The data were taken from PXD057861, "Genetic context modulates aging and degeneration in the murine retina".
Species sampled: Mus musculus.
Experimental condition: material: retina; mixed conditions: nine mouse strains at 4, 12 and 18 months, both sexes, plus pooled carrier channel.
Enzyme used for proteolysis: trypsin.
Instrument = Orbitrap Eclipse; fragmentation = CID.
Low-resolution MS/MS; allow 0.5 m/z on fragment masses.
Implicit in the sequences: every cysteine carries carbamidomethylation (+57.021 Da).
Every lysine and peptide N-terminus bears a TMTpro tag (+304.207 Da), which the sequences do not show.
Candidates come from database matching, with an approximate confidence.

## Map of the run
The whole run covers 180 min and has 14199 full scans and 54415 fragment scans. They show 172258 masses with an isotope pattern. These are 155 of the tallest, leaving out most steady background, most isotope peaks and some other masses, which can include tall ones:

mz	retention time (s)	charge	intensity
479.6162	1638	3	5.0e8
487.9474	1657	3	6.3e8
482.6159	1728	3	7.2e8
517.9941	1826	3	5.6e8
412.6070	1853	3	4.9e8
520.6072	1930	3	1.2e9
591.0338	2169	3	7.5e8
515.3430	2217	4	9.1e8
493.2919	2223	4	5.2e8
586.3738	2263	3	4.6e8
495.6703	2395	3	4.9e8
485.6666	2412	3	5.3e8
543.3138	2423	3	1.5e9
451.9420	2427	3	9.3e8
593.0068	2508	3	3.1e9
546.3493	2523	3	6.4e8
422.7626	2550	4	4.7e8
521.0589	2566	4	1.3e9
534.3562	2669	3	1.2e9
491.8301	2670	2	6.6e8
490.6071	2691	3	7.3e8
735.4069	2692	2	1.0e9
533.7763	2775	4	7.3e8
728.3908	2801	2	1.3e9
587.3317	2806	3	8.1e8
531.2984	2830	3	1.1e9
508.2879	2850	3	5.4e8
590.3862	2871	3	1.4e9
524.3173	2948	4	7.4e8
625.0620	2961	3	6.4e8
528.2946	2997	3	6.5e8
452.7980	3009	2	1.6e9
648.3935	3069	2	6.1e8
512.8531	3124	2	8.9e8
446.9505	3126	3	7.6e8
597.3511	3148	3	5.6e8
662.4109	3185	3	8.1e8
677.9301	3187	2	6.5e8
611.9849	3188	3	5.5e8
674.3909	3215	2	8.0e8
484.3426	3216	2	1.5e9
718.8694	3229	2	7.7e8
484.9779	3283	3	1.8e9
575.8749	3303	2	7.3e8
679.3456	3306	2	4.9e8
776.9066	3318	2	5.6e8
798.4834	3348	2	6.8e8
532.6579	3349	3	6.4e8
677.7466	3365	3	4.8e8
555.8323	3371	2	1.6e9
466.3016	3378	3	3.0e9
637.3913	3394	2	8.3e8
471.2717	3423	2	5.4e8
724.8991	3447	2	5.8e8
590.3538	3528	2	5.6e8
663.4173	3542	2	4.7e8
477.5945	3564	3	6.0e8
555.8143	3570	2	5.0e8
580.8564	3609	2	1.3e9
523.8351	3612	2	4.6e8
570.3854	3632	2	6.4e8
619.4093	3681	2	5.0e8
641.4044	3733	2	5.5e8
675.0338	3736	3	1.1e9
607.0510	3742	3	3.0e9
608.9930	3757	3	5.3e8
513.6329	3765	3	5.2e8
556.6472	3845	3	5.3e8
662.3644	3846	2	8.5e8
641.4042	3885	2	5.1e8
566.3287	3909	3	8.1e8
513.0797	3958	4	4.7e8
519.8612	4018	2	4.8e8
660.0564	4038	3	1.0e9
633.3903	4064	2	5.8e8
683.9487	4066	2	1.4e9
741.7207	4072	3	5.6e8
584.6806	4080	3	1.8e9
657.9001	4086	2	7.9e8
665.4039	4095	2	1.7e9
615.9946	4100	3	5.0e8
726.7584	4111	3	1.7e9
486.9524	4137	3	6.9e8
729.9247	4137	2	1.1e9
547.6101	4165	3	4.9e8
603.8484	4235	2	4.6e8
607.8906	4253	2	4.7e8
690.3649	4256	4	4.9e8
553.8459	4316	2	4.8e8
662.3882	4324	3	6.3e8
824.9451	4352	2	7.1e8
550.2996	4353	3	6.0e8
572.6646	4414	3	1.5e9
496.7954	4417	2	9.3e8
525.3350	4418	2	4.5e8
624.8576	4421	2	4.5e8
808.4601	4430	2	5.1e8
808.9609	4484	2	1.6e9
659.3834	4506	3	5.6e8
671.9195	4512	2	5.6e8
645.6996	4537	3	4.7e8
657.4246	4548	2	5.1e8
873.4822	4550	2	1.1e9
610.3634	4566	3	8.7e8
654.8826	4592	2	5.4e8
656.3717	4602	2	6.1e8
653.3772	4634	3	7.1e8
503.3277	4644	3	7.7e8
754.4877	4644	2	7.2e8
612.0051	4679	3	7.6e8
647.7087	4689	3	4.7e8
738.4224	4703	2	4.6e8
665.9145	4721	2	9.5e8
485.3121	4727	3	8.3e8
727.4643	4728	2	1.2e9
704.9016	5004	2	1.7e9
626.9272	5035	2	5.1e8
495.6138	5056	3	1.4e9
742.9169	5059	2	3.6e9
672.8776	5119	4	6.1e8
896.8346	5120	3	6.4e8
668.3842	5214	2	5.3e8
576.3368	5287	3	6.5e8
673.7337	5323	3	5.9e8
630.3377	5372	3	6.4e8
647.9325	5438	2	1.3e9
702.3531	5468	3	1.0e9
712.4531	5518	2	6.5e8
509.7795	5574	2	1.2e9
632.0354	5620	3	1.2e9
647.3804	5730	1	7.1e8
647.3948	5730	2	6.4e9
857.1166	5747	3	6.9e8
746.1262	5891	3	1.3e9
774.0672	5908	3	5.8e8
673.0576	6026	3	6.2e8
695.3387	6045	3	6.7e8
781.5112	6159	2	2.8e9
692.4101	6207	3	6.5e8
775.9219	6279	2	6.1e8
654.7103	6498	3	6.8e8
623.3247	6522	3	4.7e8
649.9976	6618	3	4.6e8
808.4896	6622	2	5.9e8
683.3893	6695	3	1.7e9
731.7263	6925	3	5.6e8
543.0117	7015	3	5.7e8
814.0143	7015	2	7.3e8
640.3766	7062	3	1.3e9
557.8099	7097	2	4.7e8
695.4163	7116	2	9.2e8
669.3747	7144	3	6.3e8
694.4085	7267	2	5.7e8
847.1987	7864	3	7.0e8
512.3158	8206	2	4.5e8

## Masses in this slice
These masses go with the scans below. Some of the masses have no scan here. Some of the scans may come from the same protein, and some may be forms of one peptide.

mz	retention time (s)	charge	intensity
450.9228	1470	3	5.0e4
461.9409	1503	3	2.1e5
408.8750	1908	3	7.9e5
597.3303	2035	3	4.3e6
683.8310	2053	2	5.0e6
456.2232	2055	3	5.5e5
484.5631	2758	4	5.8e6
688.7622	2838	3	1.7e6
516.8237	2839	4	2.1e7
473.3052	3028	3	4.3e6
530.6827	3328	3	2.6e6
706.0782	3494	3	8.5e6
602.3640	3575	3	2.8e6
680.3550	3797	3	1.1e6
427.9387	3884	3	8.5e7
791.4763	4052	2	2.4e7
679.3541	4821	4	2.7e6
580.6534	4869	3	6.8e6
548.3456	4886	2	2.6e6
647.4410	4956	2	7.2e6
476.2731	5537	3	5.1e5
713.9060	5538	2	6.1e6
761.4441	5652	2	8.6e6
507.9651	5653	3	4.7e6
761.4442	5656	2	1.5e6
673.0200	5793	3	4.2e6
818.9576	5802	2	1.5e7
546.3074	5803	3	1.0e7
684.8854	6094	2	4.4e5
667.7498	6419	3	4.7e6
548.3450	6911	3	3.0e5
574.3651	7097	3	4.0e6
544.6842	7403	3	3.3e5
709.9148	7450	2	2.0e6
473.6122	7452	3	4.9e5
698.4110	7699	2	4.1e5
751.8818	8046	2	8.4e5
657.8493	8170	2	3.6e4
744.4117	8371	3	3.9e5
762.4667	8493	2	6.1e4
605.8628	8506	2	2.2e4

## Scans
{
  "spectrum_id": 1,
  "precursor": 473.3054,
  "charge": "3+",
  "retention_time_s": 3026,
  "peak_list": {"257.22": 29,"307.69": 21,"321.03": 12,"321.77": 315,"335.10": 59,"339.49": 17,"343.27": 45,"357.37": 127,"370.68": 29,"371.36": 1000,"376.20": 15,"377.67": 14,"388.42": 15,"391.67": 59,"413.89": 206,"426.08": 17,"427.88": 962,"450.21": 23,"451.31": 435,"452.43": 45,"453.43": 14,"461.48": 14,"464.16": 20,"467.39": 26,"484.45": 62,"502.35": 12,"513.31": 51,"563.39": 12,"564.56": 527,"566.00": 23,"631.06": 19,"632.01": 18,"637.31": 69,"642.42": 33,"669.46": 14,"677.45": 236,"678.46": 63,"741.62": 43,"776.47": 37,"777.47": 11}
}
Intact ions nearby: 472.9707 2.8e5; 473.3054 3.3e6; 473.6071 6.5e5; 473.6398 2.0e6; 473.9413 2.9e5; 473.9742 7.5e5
Top hit: AHEVILK - high
Interpreted peaks: b4^2 (371.36); b5^2 (427.88); y2 (564.56); y1 (451.31); b3^2 (321.77); y3 (677.45); y3 M+1 (678.46); b6^2 (484.45); b2 (513.31); y1 M+1 (452.43); b4 (741.62); y4 (776.47); b3 (642.42); b2^2 (257.22); precursor-18^3 (467.39); y4 M+1 (777.47)

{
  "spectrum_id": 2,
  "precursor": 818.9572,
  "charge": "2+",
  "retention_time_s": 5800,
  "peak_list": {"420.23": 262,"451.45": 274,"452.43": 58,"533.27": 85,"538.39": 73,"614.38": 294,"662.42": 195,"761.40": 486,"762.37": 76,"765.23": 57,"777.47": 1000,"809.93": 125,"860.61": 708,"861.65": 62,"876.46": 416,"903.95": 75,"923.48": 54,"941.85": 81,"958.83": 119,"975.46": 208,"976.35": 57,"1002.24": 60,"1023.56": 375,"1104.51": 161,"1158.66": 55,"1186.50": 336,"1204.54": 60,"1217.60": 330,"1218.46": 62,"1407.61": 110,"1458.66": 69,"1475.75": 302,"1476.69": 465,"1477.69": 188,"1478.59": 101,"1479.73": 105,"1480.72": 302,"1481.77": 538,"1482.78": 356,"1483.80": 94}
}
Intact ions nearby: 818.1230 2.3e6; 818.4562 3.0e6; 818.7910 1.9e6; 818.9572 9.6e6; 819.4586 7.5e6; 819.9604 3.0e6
Top hit: DIEDVFYK - high
Interpreted peaks: b4 (777.47); y4 (860.61); y3 (761.40); b5 (876.46); b6 (1023.56); b7 (1186.50); y7 (1217.60); y2 (614.38); y1 (451.45); b1 (420.23); y5 (975.46); b3 (662.42); y6 (1104.51); precursor-18^2 (809.93); b2 (533.27); y3 M+1 (762.37); y7 M+1 (1218.46); y4 M+1 (861.65); y1 M+1 (452.43); y5 M+1 (976.35); a7 (1158.66)

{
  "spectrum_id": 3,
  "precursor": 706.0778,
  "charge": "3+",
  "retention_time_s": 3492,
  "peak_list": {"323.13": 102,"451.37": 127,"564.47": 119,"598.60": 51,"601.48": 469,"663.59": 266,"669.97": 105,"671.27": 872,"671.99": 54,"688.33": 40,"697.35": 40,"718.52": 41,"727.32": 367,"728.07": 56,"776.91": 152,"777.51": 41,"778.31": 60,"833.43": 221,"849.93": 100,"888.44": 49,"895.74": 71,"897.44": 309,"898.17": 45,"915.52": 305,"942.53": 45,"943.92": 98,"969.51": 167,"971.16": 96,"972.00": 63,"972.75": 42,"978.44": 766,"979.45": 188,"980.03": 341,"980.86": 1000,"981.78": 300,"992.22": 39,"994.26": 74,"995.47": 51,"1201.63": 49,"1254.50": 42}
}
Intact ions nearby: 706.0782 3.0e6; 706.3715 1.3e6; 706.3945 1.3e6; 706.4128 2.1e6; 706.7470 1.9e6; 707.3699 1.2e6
Top hit: no reliable match

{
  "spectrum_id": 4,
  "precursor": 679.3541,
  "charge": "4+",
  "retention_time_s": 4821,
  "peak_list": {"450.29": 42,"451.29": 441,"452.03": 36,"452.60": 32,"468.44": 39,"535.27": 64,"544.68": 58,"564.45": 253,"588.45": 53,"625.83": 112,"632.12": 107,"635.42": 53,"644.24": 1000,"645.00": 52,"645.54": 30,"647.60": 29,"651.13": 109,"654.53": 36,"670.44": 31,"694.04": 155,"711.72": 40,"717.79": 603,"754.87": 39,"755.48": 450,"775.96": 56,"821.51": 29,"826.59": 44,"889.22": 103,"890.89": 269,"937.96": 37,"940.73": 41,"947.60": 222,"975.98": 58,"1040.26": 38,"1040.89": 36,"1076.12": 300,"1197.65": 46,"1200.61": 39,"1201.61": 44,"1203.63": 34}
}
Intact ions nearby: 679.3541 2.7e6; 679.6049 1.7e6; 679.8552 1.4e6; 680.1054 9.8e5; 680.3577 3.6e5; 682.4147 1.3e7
Top hit: HIDCASVYGNETEIGEALK - high
Interpreted peaks: y1 (451.29); b17^2 (1076.12); b13^2 (890.89); y2 (564.45); b14^2 (947.60); b8^2 (625.83); b15^2 (975.98); b11^2 (775.96); y3 (635.42); b12^2 (826.59); b9^2 (654.53); b3 (670.44); y9^2 (647.60); y5 (821.51)

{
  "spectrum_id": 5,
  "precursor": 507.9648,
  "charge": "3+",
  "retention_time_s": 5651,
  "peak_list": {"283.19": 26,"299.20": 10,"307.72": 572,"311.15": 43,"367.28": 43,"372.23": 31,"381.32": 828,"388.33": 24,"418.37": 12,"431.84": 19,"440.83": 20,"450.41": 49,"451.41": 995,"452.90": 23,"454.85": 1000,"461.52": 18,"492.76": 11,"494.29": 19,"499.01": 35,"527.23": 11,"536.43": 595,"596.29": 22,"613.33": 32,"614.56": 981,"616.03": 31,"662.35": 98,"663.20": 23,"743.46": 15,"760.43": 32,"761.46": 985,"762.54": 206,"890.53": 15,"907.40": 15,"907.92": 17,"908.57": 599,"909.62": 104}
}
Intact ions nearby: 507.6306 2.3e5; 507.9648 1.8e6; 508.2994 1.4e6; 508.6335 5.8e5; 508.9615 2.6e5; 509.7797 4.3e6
Relative to scan 2, the neutral mass is about 115.03 Da lighter. Shared peaks include that scan's y1 and y2. Moved by the same mass: scan 2's b2 to 418.37 (b1 here), b4 to 662.35 (b3 here), b6 to 908.57 (b5 here).
Top hit: IEDVFYK - high
Interpreted peaks: b5^2 (454.85); y1 (451.41); y3 or b4 (761.46); y2 (614.56); b4^2 (381.32); b5 (908.57); b6^2 (536.43); y2^2 (307.72); b5 M+1 (909.62); b3 (662.35); b3 M+1 (663.20); b1 (418.37)

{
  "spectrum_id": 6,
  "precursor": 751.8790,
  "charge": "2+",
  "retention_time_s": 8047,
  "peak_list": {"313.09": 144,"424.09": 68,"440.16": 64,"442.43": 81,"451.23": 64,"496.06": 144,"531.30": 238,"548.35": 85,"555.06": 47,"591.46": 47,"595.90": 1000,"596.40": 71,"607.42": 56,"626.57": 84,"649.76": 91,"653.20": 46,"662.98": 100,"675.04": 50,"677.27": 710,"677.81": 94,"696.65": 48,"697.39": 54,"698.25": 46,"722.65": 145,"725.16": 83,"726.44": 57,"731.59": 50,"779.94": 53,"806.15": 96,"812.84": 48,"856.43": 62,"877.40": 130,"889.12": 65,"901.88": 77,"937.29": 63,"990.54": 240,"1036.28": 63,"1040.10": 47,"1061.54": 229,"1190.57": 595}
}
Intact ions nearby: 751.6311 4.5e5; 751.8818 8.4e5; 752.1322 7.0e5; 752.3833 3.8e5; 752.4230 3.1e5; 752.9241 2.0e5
Top hit: TVDWALAEYM - high
Interpreted peaks: b8 (1190.57); b6 (990.54); b7 (1061.54); y2 (313.09); b5 (877.40); y3-18 (424.09); y6 (697.39)

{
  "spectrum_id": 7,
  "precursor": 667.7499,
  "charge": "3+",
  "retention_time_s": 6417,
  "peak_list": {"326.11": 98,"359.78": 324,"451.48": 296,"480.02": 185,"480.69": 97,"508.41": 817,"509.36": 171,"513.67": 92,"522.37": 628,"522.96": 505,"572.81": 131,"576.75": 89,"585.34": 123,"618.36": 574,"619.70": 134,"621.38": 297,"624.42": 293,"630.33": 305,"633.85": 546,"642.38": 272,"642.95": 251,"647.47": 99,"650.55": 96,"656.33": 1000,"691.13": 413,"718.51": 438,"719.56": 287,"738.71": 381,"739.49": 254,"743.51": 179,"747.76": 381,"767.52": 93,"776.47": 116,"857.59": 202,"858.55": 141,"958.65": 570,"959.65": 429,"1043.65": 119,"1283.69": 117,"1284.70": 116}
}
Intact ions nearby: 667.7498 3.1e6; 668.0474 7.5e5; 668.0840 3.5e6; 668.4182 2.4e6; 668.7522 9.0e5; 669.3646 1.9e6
Top hit: ILVLNTPNNPLGK - high
Interpreted peaks: y2 (508.41); y7^2 (522.37); b6 (958.65); y4 (718.51); b6 M+1 (959.65); b10^2 (691.13); b11-18^2 (738.71); b11^2 (747.76); y4^2 (359.78); y9^2 or b3 (630.33); y3 (621.38); y1 (451.48); b9^2 (642.38); b5 (857.59); b6^2 (480.02); b4 (743.51); y2 M+1 (509.36); b5 M+1 (858.55); y8^2 (572.81); b8^2 (585.34); y7 (1043.65); b9 (1283.69); b9 M+1 (1284.70)

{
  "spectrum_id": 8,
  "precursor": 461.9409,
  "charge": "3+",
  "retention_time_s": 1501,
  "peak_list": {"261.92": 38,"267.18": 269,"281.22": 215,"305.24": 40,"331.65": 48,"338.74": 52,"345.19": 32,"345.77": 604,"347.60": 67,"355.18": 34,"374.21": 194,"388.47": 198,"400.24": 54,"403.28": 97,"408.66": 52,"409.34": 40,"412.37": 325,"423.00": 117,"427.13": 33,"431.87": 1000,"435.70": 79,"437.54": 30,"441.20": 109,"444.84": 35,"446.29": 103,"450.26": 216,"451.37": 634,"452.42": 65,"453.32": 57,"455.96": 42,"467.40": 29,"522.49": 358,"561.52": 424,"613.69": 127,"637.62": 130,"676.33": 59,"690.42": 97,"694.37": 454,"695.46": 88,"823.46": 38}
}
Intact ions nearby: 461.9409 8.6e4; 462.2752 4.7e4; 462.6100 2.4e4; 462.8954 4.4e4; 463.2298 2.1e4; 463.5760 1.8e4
Top hit: QAGDVSAK - fairly high
Interpreted peaks: b6^2 (431.87); y1 (451.37); b3 (561.52); y2 (522.49); y5^2 (412.37); b3^2 (281.22); b5^2 (388.47); b6-18^2 (423.00); y6^2 (441.20); y5-18^2 (403.28); y1 M+1 (452.42); b4 (676.33); b4^2 (338.74); y3^2 (305.24); y2^2 (261.92); y5 (823.46)

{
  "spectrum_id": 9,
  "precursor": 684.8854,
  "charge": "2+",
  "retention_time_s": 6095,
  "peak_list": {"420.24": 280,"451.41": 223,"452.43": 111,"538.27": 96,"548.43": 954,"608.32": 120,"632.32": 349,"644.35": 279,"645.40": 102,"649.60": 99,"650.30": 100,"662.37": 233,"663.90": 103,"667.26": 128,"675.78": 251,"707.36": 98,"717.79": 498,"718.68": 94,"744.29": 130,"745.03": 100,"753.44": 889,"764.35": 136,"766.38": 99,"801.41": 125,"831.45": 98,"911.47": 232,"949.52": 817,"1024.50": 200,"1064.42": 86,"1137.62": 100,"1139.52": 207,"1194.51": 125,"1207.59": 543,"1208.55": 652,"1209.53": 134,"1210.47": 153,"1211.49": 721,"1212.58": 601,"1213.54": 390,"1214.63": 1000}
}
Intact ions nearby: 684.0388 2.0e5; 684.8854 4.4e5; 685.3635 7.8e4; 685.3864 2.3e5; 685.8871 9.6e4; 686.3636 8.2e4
Top hit: DGMVGFIIGR - high
Interpreted peaks: y9 (949.52); b1 (420.24); y6-18 (644.35); precursor-18^2 (675.78); y6 (662.37); b6 (911.47); b7 (1024.50); b5 (764.35); b9 (1194.51); b3 (608.32); y6-18 M+1 (645.40); b8 (1137.62); b4 (707.36)

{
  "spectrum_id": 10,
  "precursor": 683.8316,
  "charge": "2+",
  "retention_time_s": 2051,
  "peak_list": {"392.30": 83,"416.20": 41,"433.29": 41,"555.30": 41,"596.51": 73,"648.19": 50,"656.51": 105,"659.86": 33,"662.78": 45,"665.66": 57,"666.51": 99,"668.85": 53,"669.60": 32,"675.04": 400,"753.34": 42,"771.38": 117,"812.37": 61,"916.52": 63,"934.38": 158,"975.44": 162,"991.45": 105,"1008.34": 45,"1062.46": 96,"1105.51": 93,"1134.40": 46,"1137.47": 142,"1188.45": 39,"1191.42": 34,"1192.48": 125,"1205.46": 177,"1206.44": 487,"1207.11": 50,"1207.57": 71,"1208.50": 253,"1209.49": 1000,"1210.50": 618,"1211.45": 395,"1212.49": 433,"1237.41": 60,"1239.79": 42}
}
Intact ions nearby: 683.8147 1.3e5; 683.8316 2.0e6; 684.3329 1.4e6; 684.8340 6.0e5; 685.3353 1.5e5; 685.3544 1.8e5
Top hit: SYESYGNSR - high
Interpreted peaks: precursor-18^2 (675.04); y8 (975.44); b5 (934.38); b8 (1192.48); b4 (771.38); b6 (991.45); b7 (1105.51); b1 (392.30); b5-18 (916.52); y7 (812.37); b4-18 (753.34); y4-17 (416.20); y4 (433.29); b2 (555.30)

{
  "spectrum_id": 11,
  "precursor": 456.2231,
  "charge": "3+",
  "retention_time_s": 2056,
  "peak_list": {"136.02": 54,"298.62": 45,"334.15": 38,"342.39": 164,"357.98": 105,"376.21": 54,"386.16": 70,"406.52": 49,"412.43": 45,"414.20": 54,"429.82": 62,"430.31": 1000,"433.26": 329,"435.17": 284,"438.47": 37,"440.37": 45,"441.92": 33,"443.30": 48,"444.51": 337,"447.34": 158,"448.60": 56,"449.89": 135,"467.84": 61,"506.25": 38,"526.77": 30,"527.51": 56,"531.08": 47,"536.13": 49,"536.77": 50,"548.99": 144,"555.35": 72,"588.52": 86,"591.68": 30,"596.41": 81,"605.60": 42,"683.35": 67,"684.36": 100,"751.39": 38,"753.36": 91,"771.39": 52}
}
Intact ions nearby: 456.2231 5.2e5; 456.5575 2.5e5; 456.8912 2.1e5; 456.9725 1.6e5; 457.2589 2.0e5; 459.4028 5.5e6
Same neutral mass as scan 10, in a different charge state and at about the same time. Recurring here: that scan's b2, b4 and y4.
Top hit: SYESYGNSR - high
Interpreted peaks: y4 (433.26); y6^2 (342.39); b3 (684.36); b4-18 (753.36); y5 (596.41); b2 (555.35); y6 (683.35); b5^2 (467.84); immonium Y (136.02); y3 (376.21); b4 (771.39); y5^2 (298.62)

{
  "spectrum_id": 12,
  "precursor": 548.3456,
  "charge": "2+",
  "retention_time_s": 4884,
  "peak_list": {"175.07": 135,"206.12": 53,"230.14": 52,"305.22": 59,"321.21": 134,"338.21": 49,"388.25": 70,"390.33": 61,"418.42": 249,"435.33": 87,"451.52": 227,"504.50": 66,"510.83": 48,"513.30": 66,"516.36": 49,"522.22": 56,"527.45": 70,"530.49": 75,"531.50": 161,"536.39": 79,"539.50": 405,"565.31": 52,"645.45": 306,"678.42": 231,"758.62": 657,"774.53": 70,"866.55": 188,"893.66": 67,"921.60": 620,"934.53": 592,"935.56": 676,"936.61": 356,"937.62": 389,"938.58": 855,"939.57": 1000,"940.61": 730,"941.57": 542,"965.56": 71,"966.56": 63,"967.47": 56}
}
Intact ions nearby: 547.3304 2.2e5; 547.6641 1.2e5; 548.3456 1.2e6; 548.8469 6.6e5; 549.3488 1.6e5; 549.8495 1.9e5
Top hit: LLVGSFR - low
Interpreted peaks: b6 (921.60); precursor-18^2 (539.50); b1 (418.42); y6 (678.42); b2 (531.50); y1 (175.07); b5 (774.53); a6 (893.66); b2-18 (513.30); a1 (390.33); y2-17 (305.22); y5 (565.31)

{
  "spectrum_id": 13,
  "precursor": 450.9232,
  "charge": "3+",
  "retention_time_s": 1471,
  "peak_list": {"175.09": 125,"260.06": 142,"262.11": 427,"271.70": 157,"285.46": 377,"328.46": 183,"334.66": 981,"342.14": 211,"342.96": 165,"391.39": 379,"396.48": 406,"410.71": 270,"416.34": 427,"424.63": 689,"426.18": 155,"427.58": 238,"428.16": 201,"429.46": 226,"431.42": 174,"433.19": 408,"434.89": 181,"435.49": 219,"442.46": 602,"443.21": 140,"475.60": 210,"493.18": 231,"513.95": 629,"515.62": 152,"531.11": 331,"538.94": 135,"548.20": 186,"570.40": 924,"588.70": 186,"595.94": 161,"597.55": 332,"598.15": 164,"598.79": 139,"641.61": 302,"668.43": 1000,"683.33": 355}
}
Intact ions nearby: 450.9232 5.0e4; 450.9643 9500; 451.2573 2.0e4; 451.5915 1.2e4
Top hit: QHIHDGALR - high
Interpreted peaks: y6 (668.43); y6^2 (334.66); b2 (570.40); y4 (416.34); b1 (433.19); y7^2 (391.39); b3 (683.33); y5 (531.11); b4^2 (410.71); b3^2 or y3-17 (342.14); b8^2 (588.70); y1 (175.09)

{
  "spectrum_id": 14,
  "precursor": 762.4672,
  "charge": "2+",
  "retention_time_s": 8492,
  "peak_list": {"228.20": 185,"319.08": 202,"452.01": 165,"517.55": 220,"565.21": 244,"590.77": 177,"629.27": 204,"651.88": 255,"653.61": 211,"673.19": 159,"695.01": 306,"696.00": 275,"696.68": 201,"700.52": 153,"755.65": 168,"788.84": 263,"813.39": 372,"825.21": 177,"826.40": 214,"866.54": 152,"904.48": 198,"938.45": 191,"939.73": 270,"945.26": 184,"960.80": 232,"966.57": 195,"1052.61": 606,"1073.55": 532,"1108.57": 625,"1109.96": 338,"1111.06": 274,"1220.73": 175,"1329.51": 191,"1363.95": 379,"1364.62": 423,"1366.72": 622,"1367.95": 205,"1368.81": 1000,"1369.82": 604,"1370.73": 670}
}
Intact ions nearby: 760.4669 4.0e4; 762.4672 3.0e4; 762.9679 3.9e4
Top hit: FLFILLGPSGR - fairly high
Interpreted peaks: b7 (1108.57); b2 (565.21); y3 (319.08); b5 (938.45); y5-18^2 (228.20); b4 (825.21); b1 (452.01)

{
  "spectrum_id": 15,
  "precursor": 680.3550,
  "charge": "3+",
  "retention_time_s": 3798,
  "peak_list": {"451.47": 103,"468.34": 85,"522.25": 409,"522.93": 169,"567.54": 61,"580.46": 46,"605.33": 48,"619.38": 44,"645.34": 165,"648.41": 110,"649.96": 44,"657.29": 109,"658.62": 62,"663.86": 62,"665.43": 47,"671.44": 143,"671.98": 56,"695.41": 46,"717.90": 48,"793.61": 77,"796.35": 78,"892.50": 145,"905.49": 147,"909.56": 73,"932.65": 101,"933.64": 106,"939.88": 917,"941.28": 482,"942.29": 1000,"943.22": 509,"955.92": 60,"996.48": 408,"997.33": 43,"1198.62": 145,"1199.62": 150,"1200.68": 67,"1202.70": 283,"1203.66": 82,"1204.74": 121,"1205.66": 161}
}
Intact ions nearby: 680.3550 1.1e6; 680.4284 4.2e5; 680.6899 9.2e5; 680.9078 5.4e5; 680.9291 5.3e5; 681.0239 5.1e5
Top hit: GNEFEDYCLKR - fairly high
Interpreted peaks: y5^2 or y9^3 (522.25); b6 (996.48); b3 (605.33); y8^2 (717.90); b6 M+1 (997.33)

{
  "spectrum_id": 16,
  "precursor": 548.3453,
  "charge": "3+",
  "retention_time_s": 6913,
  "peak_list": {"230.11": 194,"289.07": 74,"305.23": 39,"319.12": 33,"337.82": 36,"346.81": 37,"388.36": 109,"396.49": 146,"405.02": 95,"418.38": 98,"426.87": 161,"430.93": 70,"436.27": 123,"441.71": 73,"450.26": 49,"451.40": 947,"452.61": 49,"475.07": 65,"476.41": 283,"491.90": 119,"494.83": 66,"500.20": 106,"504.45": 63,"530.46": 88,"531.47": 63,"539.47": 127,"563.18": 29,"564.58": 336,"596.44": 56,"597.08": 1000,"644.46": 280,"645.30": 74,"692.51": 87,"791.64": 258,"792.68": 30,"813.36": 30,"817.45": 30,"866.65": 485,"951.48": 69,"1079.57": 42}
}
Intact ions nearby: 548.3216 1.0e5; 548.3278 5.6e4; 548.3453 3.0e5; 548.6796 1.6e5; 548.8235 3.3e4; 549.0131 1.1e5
Top hit: ILIFCQLK - high
Interpreted peaks: b7^2 (597.08); y1 (451.40); y2 (564.58); b5^2 (476.41); b3 (644.46); b4 (791.64); y4^2 (426.87); b4^2 (396.49); y5^2 (500.20); b1 (418.38); y3 (692.51); b3 M+1 (645.30); b6 (1079.57); y3^2 (346.81); b4 M+1 (792.68)

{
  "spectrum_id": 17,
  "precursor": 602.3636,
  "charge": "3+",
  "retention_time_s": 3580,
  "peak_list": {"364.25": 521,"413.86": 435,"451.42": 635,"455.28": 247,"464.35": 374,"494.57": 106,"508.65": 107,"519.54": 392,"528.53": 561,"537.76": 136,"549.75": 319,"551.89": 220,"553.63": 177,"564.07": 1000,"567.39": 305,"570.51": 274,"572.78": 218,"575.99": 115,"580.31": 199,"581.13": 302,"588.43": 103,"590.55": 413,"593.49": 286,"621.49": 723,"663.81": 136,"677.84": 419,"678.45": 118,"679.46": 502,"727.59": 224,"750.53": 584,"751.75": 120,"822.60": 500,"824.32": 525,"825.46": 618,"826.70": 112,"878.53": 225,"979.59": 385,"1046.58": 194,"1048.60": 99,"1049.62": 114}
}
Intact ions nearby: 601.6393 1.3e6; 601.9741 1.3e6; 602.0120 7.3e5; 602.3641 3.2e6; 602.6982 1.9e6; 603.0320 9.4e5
Top hit: TALHVTQADLK - high
Interpreted peaks: b8^2 (564.07); b9^2 (621.49); y1 (451.42); y4 (750.53); b7^2 (528.53); b4^2 (364.25); y3 (679.46); b5^2 (413.86); b10^2 (677.84); b3 (590.55); y6 (979.59); b6^2 (464.35); b6-18^2 (455.28); y5 (878.53); b4 (727.59)

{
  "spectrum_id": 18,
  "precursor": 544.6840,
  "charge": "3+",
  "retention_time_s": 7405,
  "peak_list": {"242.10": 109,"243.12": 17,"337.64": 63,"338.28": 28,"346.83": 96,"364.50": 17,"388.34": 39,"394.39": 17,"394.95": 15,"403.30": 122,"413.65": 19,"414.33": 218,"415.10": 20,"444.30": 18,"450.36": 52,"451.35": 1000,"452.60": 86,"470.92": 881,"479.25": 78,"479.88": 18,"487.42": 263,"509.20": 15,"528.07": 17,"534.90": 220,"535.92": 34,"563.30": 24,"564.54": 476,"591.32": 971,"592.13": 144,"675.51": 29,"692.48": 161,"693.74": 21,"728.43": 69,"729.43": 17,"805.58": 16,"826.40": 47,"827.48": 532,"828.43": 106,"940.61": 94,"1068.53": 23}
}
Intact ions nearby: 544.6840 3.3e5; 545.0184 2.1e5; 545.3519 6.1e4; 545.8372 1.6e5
Top hit: YLFVLQLK - high
Interpreted peaks: y1 (451.35); b7^2 (591.32); b5^2 (470.92); b4 (827.48); y2 (564.54); b6^2 (534.90); b4^2 (414.33); y3 (692.48); y4^2 (403.30); b4 M+1 (828.43); y3^2 (346.83); b5 (940.61); y5^2 (452.60); b3 (728.43); y3-17 (675.51); b2-18 (563.30); b6 (1068.53); b3 M+1 (729.43); y4 (805.58)

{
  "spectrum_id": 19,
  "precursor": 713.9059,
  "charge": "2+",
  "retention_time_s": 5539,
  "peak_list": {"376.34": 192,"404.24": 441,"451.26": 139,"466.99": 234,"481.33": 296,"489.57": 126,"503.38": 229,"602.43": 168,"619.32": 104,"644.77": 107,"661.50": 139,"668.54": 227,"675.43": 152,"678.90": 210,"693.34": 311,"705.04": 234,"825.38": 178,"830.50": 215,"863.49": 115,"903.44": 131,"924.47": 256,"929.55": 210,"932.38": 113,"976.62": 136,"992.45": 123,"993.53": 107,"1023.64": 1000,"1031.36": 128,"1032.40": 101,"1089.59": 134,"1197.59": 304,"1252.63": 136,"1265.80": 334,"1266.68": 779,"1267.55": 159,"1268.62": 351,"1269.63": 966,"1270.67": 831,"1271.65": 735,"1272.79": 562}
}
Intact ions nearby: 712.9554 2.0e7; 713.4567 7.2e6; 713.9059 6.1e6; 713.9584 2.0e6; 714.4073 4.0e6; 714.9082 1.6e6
Top hit: VVVDLVCYR - high
Interpreted peaks: y8 (1023.64); b1 (404.24); y5-17 (693.34); y7 (924.47); precursor-18^2 (705.04); b2 (503.38); b5 (830.50); b6 (929.55); a1 (376.34); y6 (825.38); b3 (602.43); b8 (1252.63); b7 (1089.59)

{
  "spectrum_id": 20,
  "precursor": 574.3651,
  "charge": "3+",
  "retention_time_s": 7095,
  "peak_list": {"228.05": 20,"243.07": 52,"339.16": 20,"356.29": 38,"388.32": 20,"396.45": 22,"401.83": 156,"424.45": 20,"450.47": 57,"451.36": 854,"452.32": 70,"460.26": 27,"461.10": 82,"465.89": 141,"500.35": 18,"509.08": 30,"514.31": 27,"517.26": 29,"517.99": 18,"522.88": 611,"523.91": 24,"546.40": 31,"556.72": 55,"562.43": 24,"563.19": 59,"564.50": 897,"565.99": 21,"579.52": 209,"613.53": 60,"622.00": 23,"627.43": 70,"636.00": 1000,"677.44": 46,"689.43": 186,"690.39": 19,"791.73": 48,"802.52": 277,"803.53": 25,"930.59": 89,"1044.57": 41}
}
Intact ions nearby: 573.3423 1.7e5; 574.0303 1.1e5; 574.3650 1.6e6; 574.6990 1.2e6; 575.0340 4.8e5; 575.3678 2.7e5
Top hit: GVDLLQNLIK - fairly high
Interpreted peaks: b9^2 (636.00); y2 (564.50); y1 (451.36); b7^2 (522.88); b5 (802.52); b8^2 (579.52); b4 (689.43); b5^2 (401.83); b6^2 (465.89); b6 (930.59); y1 M+1 (452.32); y3 (677.44); b7 (1044.57); y2-18 (546.40); y5^2 (460.26); b5 M+1 (803.53); y8-18^2 (622.00); y4^2 (396.45); b4 M+1 (690.39)

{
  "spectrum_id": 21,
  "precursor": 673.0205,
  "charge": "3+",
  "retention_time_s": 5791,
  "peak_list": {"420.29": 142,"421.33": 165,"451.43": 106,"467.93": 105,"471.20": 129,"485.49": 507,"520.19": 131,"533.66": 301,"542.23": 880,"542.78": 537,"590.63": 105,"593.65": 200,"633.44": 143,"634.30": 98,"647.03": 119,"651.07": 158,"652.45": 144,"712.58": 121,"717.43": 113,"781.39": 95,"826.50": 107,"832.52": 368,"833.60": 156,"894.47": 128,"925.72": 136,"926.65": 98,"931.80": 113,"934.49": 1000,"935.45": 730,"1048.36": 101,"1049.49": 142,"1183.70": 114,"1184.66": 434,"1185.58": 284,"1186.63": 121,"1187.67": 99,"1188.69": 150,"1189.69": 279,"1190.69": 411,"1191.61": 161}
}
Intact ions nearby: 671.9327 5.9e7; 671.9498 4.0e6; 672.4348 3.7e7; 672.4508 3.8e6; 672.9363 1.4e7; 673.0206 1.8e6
Top hit: LEGIDHNPWVEFTR - fairly high
Interpreted peaks: y7 (934.49); b7^2 (542.23); y7 M+1 (935.45); b6^2 (485.49); b5 (832.52); y9^2 (593.65); y10^2 (651.07); b5 M+1 (833.60); y5-18 (633.44); b4 (717.43); y7^2 (467.93); y8 (1048.36)

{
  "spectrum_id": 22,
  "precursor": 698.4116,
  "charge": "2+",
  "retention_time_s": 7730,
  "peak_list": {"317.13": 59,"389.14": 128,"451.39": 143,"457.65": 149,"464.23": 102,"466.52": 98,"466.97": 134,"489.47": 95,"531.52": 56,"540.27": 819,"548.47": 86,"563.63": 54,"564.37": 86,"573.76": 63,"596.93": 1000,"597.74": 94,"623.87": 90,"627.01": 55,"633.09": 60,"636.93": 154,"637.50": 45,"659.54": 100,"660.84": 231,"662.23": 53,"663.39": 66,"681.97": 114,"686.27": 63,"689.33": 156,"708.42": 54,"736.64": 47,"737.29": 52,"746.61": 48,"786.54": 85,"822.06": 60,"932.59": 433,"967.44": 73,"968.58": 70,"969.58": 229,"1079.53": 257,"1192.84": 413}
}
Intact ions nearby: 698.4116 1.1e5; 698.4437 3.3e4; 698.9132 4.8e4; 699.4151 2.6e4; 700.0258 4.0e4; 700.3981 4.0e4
Top hit: ALGISSVFLQG - high
Interpreted peaks: b7 (932.59); b9 (1192.84); b8 (1079.53); precursor-18^2 (689.33); y4 (464.23); b4 (659.54); b2 (489.47); y3 (317.13); y7 (737.29); b5 (746.61)

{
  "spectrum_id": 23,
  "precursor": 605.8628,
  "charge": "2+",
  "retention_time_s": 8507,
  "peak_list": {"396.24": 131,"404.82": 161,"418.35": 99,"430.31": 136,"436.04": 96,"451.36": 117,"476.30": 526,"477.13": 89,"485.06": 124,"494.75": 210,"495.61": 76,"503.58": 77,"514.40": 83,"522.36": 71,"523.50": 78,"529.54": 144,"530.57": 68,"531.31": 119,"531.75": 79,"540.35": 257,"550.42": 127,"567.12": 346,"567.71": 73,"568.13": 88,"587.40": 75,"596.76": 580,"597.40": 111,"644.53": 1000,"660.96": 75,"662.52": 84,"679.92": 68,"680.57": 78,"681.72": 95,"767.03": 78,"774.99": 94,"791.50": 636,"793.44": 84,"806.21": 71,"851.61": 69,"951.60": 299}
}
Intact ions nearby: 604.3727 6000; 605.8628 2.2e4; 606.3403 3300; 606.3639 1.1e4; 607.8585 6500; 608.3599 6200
Compared with scan 16, the neutral mass is about 432.30 Da lighter. Recurring here: that scan's b1, b3 and b4.
Top hit: ILIFCQL - high
Interpreted peaks: b3 (644.53); b4 (791.50); precursor-18^2 (596.76); y4 (567.12); b5 (951.60); b2 (531.31); b1 (418.35); y6 (793.44); b2-17 (514.40)

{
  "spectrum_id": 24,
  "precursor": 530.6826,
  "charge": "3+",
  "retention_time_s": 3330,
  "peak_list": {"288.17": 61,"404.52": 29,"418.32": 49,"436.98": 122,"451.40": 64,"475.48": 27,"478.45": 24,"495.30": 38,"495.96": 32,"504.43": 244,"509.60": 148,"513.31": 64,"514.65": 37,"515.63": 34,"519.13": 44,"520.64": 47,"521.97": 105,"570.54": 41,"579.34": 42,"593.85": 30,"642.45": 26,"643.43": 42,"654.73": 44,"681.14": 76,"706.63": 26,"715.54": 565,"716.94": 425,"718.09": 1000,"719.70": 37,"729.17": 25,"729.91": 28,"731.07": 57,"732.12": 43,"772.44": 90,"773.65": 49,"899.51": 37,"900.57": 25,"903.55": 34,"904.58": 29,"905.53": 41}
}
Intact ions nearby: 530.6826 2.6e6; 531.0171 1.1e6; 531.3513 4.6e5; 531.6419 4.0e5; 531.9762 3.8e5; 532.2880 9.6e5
Top hit: VALQRPGIK - very low
Interpreted peaks: b5^2 (436.98); y1 (451.40); b1 (404.52); b2 (475.48)

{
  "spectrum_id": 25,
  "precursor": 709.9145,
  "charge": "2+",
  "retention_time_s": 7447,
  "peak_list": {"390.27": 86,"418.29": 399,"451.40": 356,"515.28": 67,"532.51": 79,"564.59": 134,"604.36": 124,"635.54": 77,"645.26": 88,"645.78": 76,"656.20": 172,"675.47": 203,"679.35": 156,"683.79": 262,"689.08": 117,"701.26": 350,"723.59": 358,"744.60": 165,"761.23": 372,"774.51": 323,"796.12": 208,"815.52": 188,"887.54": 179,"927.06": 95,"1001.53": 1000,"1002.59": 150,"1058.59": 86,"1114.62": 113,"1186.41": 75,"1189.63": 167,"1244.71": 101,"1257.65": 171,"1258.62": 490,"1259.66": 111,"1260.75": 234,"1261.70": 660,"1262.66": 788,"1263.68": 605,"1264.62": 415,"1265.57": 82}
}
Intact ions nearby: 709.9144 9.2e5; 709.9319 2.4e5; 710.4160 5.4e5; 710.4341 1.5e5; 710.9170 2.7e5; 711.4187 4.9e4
Top hit: LWAVLNGWR - high
Interpreted peaks: y8 (1001.53); y3 or b1 (418.29); precursor-18^2 (701.26); b4 (774.51); b3 (675.47); y7 (815.52); b5 (887.54); y6 (744.60); y8 M+1 (1002.59); b2 (604.36); b8 (1244.71); y5 (645.26); a1 (390.27); b7 (1058.59); y4-17 (515.28)

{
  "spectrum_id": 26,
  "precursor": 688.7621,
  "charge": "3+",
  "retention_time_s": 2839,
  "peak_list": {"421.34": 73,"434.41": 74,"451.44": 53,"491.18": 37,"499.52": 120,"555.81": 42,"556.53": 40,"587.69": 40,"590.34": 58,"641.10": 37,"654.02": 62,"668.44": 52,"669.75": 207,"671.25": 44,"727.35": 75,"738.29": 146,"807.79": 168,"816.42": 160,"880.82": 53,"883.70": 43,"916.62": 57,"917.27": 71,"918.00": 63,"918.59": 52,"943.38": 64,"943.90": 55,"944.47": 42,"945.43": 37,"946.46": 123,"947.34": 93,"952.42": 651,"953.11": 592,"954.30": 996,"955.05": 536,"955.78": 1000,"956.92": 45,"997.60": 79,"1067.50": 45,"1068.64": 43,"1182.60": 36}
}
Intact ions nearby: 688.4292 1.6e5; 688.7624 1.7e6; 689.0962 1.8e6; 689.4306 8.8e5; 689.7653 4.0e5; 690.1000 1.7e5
Top hit: EGVHGGLINKK - high
Interpreted peaks: b7 (954.30); y7^2 (669.75); b10^2 (807.79); y10^2 (816.42); y8^2 (738.29); y3^2 (499.52); y3 (997.60); b4 (727.35); b6^2 (421.34); b3 (590.34); y1 (451.44); b8 (1067.50); y2 (883.70); y4^2 (555.81); y6^2 (641.10); b2 (491.18)

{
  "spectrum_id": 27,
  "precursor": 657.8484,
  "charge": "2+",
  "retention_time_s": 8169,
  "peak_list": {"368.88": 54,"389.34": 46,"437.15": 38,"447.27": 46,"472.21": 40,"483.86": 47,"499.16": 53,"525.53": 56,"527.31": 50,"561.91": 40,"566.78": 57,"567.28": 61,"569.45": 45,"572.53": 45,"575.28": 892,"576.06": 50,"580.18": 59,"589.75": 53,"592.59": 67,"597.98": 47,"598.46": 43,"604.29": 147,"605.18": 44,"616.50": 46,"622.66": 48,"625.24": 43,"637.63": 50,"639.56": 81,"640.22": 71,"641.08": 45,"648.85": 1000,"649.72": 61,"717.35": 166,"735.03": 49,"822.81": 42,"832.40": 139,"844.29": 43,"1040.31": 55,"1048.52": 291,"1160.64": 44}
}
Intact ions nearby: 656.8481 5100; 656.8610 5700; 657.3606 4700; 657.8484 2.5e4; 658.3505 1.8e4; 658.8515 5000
Top hit: WILDTDTF - fairly high
Interpreted peaks: precursor-18^2 (648.85); b6 (1048.52); b3 (717.35); b2 (604.29); b4 (832.40); y5-18 (580.18); b2 M+1 (605.18)

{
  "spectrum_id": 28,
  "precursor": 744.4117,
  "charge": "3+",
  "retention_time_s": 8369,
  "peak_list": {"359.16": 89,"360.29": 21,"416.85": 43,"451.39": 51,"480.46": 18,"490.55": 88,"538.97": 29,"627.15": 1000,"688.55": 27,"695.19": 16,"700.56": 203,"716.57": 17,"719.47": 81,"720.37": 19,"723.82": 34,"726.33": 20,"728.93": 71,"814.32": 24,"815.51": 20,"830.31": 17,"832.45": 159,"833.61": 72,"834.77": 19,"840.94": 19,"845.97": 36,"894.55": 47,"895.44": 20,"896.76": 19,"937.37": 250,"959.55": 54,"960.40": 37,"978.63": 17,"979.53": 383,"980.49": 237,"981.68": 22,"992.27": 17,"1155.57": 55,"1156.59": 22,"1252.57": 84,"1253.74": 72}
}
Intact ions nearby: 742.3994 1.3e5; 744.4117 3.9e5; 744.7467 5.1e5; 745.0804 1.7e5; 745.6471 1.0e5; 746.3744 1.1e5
Top hit: MDPALFPPVPLFSGVPSR - fairly high
Interpreted peaks: y12^2 (627.15); b6 (979.53); b15^2 (937.37); b6 M+1 (980.49); y13^2 (700.56); b5 (832.45); y3 (359.16); b6^2 (490.55); y12 (1252.57); b4 (719.47); b5 M+1 (833.61); y12 M+1 (1253.74); y9 (959.55); y9 M+1 (960.40); y3 M+1 (360.29); b4 M+1 (720.37)

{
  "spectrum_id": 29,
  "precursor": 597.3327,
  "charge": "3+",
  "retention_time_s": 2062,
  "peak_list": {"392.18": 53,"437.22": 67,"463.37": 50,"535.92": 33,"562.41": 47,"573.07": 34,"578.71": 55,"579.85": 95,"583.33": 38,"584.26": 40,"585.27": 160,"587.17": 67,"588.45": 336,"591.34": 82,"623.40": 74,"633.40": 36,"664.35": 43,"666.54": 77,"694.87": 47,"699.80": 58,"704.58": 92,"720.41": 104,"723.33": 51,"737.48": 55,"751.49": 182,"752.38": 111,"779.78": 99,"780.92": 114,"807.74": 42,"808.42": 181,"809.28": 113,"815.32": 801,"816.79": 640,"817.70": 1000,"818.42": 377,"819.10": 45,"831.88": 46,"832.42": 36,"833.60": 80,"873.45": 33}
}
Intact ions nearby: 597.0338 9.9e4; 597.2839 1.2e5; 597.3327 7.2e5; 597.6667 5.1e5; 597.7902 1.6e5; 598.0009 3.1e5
Top hit: SAPSGPVR[+14.0157]SSSGLGGR - fairly high
Interpreted peaks: b13^2 (751.49); b15^2 (808.42); y8 (720.41); b14^2 (779.78); b5 (704.58); precursor-18^3 (591.34); b11^2 (666.54); b1 (392.18); b2 (463.37); b12^2 (694.87); y14^2 (664.35); y7 (633.40)

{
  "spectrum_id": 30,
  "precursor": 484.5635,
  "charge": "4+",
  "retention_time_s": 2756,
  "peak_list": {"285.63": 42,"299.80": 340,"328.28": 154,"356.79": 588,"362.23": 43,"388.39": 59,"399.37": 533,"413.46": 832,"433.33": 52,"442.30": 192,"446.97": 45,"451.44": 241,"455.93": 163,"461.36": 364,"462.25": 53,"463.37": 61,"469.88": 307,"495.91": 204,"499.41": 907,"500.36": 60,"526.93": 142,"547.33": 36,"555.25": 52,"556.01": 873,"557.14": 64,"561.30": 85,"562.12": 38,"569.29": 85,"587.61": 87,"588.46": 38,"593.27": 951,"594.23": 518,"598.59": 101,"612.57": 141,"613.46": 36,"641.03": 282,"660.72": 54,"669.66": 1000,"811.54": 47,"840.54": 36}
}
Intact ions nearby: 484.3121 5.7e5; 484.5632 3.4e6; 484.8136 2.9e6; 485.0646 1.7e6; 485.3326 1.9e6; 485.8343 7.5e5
Compared with scan 26, this peptide measures about 129.04 Da lighter. Recurring here: that scan's y1, y3^2, y4^2, y6^2 and y7^2. Shifted by that mass, divided by the ion's charge: that scan's b2 to 362.23 (b1 here), b3 to 461.36 (b2 here), b4 to 598.59 (b3 here), b6^2 to 356.79 (b5^2 here).
Top hit: GVHGGLINKK - high
Interpreted peaks: y7^2 (669.66); y3^2 (499.41); y4^2 (556.01); b6^2 (413.46); b5^2 (356.79); b2 (461.36); b3^2 (299.80); b7^2 (469.88); y6^2 (641.03); y1 (451.44); b9^3 (495.91); y2^2 (442.30); b4^2 (328.28); b8^2 (526.93); y5^2 (612.57); b3 (598.59); b2 M+1 (462.25); b1 (362.23)

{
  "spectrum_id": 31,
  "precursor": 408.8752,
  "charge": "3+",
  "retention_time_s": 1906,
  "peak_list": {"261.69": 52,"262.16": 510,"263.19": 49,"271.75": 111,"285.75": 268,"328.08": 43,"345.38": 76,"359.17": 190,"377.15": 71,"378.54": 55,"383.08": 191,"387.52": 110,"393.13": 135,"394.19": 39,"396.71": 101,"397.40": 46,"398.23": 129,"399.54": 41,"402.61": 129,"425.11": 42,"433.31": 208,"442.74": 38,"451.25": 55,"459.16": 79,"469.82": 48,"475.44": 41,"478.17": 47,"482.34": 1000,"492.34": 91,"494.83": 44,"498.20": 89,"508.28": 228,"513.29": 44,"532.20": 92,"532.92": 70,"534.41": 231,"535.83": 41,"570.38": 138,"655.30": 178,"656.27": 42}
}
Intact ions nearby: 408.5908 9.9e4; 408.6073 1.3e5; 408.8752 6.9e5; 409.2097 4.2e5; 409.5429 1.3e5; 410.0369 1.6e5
Top hit: QHFMDSR - high
Interpreted peaks: b5^2 (482.34); y2 (262.16); b2^2 (285.75); y4 (508.28); b1 (433.31); y3-18 or b3^2 (359.17); y5 (655.30); b2 (570.38); y6^2 (396.71); y3 (377.15); y5 M+1 (656.27)

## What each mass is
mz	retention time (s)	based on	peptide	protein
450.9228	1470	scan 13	QHIHDGALR	Mogs
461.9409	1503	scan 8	QAGDVSAK	Asap1
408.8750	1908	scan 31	QHFMDSR	Rhot1
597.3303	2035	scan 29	SAPSGPVR[+14.0157]SSSGLGGR	Rbmx
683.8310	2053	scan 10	SYESYGNSR	Rbmx (or a close relative)
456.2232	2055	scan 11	SYESYGNSR	Rbmx (or a close relative)
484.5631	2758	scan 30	GVHGGLINKK	Pfn1
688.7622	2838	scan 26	EGVHGGLINKK	Pfn1
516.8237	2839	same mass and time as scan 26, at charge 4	EGVHGGLINKK	Pfn1
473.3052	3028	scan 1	AHEVILK	Gstt1
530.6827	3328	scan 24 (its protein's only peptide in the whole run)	VALQRPGIK (only a guess)	Trmt5, if the peptide is right (rests on one peptide)
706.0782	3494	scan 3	unlabelled	-
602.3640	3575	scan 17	TALHVTQADLK	a variant or close relative of Rhot1
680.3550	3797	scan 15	GNEFEDYCLKR	Ddx6
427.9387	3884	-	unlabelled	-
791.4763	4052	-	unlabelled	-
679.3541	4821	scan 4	HIDCASVYGNETEIGEALK	Akr1a1
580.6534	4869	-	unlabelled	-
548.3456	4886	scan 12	LLVGSFR (uncertain)	-
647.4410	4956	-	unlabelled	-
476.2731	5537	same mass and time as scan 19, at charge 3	VVVDLVCYR	Ogdh
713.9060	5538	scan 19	VVVDLVCYR	Ogdh
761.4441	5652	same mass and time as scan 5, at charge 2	IEDVFYK	Srsf1
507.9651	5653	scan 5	IEDVFYK	Srsf1
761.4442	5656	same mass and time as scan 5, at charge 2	IEDVFYK	Srsf1
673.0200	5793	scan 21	LEGIDHNPWVEFTR	Kyat1
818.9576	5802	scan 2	DIEDVFYK	Srsf1
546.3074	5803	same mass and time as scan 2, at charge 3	DIEDVFYK	Srsf1
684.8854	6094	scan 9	DGMVGFIIGR	Fubp1
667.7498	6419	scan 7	ILVLNTPNNPLGK	Kyat1
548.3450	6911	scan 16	ILIFCQLK	Btaf1
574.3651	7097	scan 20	GVDLLQNLIK	Asap1 (or a close relative)
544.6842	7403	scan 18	YLFVLQLK	Epb41l5
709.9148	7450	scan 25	LWAVLNGWR	Sri
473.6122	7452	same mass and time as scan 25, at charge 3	LWAVLNGWR	Sri
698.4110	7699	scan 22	ALGISSVFLQG	Bfsp2
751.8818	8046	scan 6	TVDWALAEYM	Ogdh
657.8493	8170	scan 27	WILDTDTF	Smarcc2
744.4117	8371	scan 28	MDPALFPPVPLFSGVPSR	Mogs
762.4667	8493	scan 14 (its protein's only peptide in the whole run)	FLFILLGPSGR	Slc4a5 (rests on one peptide)
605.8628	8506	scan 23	ILIFCQL	Btaf1

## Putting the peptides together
- Scans 2 and 5: 2 peptides of Serine/arginine-rich splicing factor 1 (Srsf1, Q6PDM2). These scans cover residues 31-38 of its 248 residues.
- Scans 6 and 19: 2 peptides of 2-oxoglutarate dehydrogenase complex component E1 (Ogdh, Q60597). These scans cover residues 501-509 and 650-659 of its 1023 residues.
- Scans 7 and 21: 2 peptides of Kynurenine--oxoglutarate transaminase 1 (Kyat1, Q8BTY1). These scans cover residues 10-23 and 177-189 of its 424 residues.
- Scans 8 and 20: 2 peptides of Arf-GAP with SH3 domain, ANK repeat and PH domain-containing protein 1 (Asap1, Q9QWY8). These scans cover residues 233-242 and 1021-1028 of its 1147 residues. 1 of the peptides could also come from a close relative.
- Scans 10, 11 and 29: 2 peptides of RNA-binding motif protein, X chromosome (Rbmx, Q9WV02). These scans cover residues 165-180 and 284-292 of its 391 residues. 1 of the peptides could also come from a close relative.
- Scans 13 and 28: 2 peptides of Mannosyl-oligosaccharide glucosidase (Mogs, Q80UM7). These scans cover residues 158-166 and 421-438 of its 834 residues.
- Scans 16 and 23: 2 peptides of B-TFIID TATA-box binding protein associated factor 1 (Btaf1, E9QAE3). These scans cover residues 1646-1653 of its 1848 residues.
- Scans 17 and 31: 2 peptides of Mitochondrial Rho GTPase 1 (Rhot1, Q8BG51) or of its close relatives.
- Scans 26 and 30: 2 peptides of Profilin-1 (Pfn1, P62962). These scans cover residues 117-127 of its 140 residues.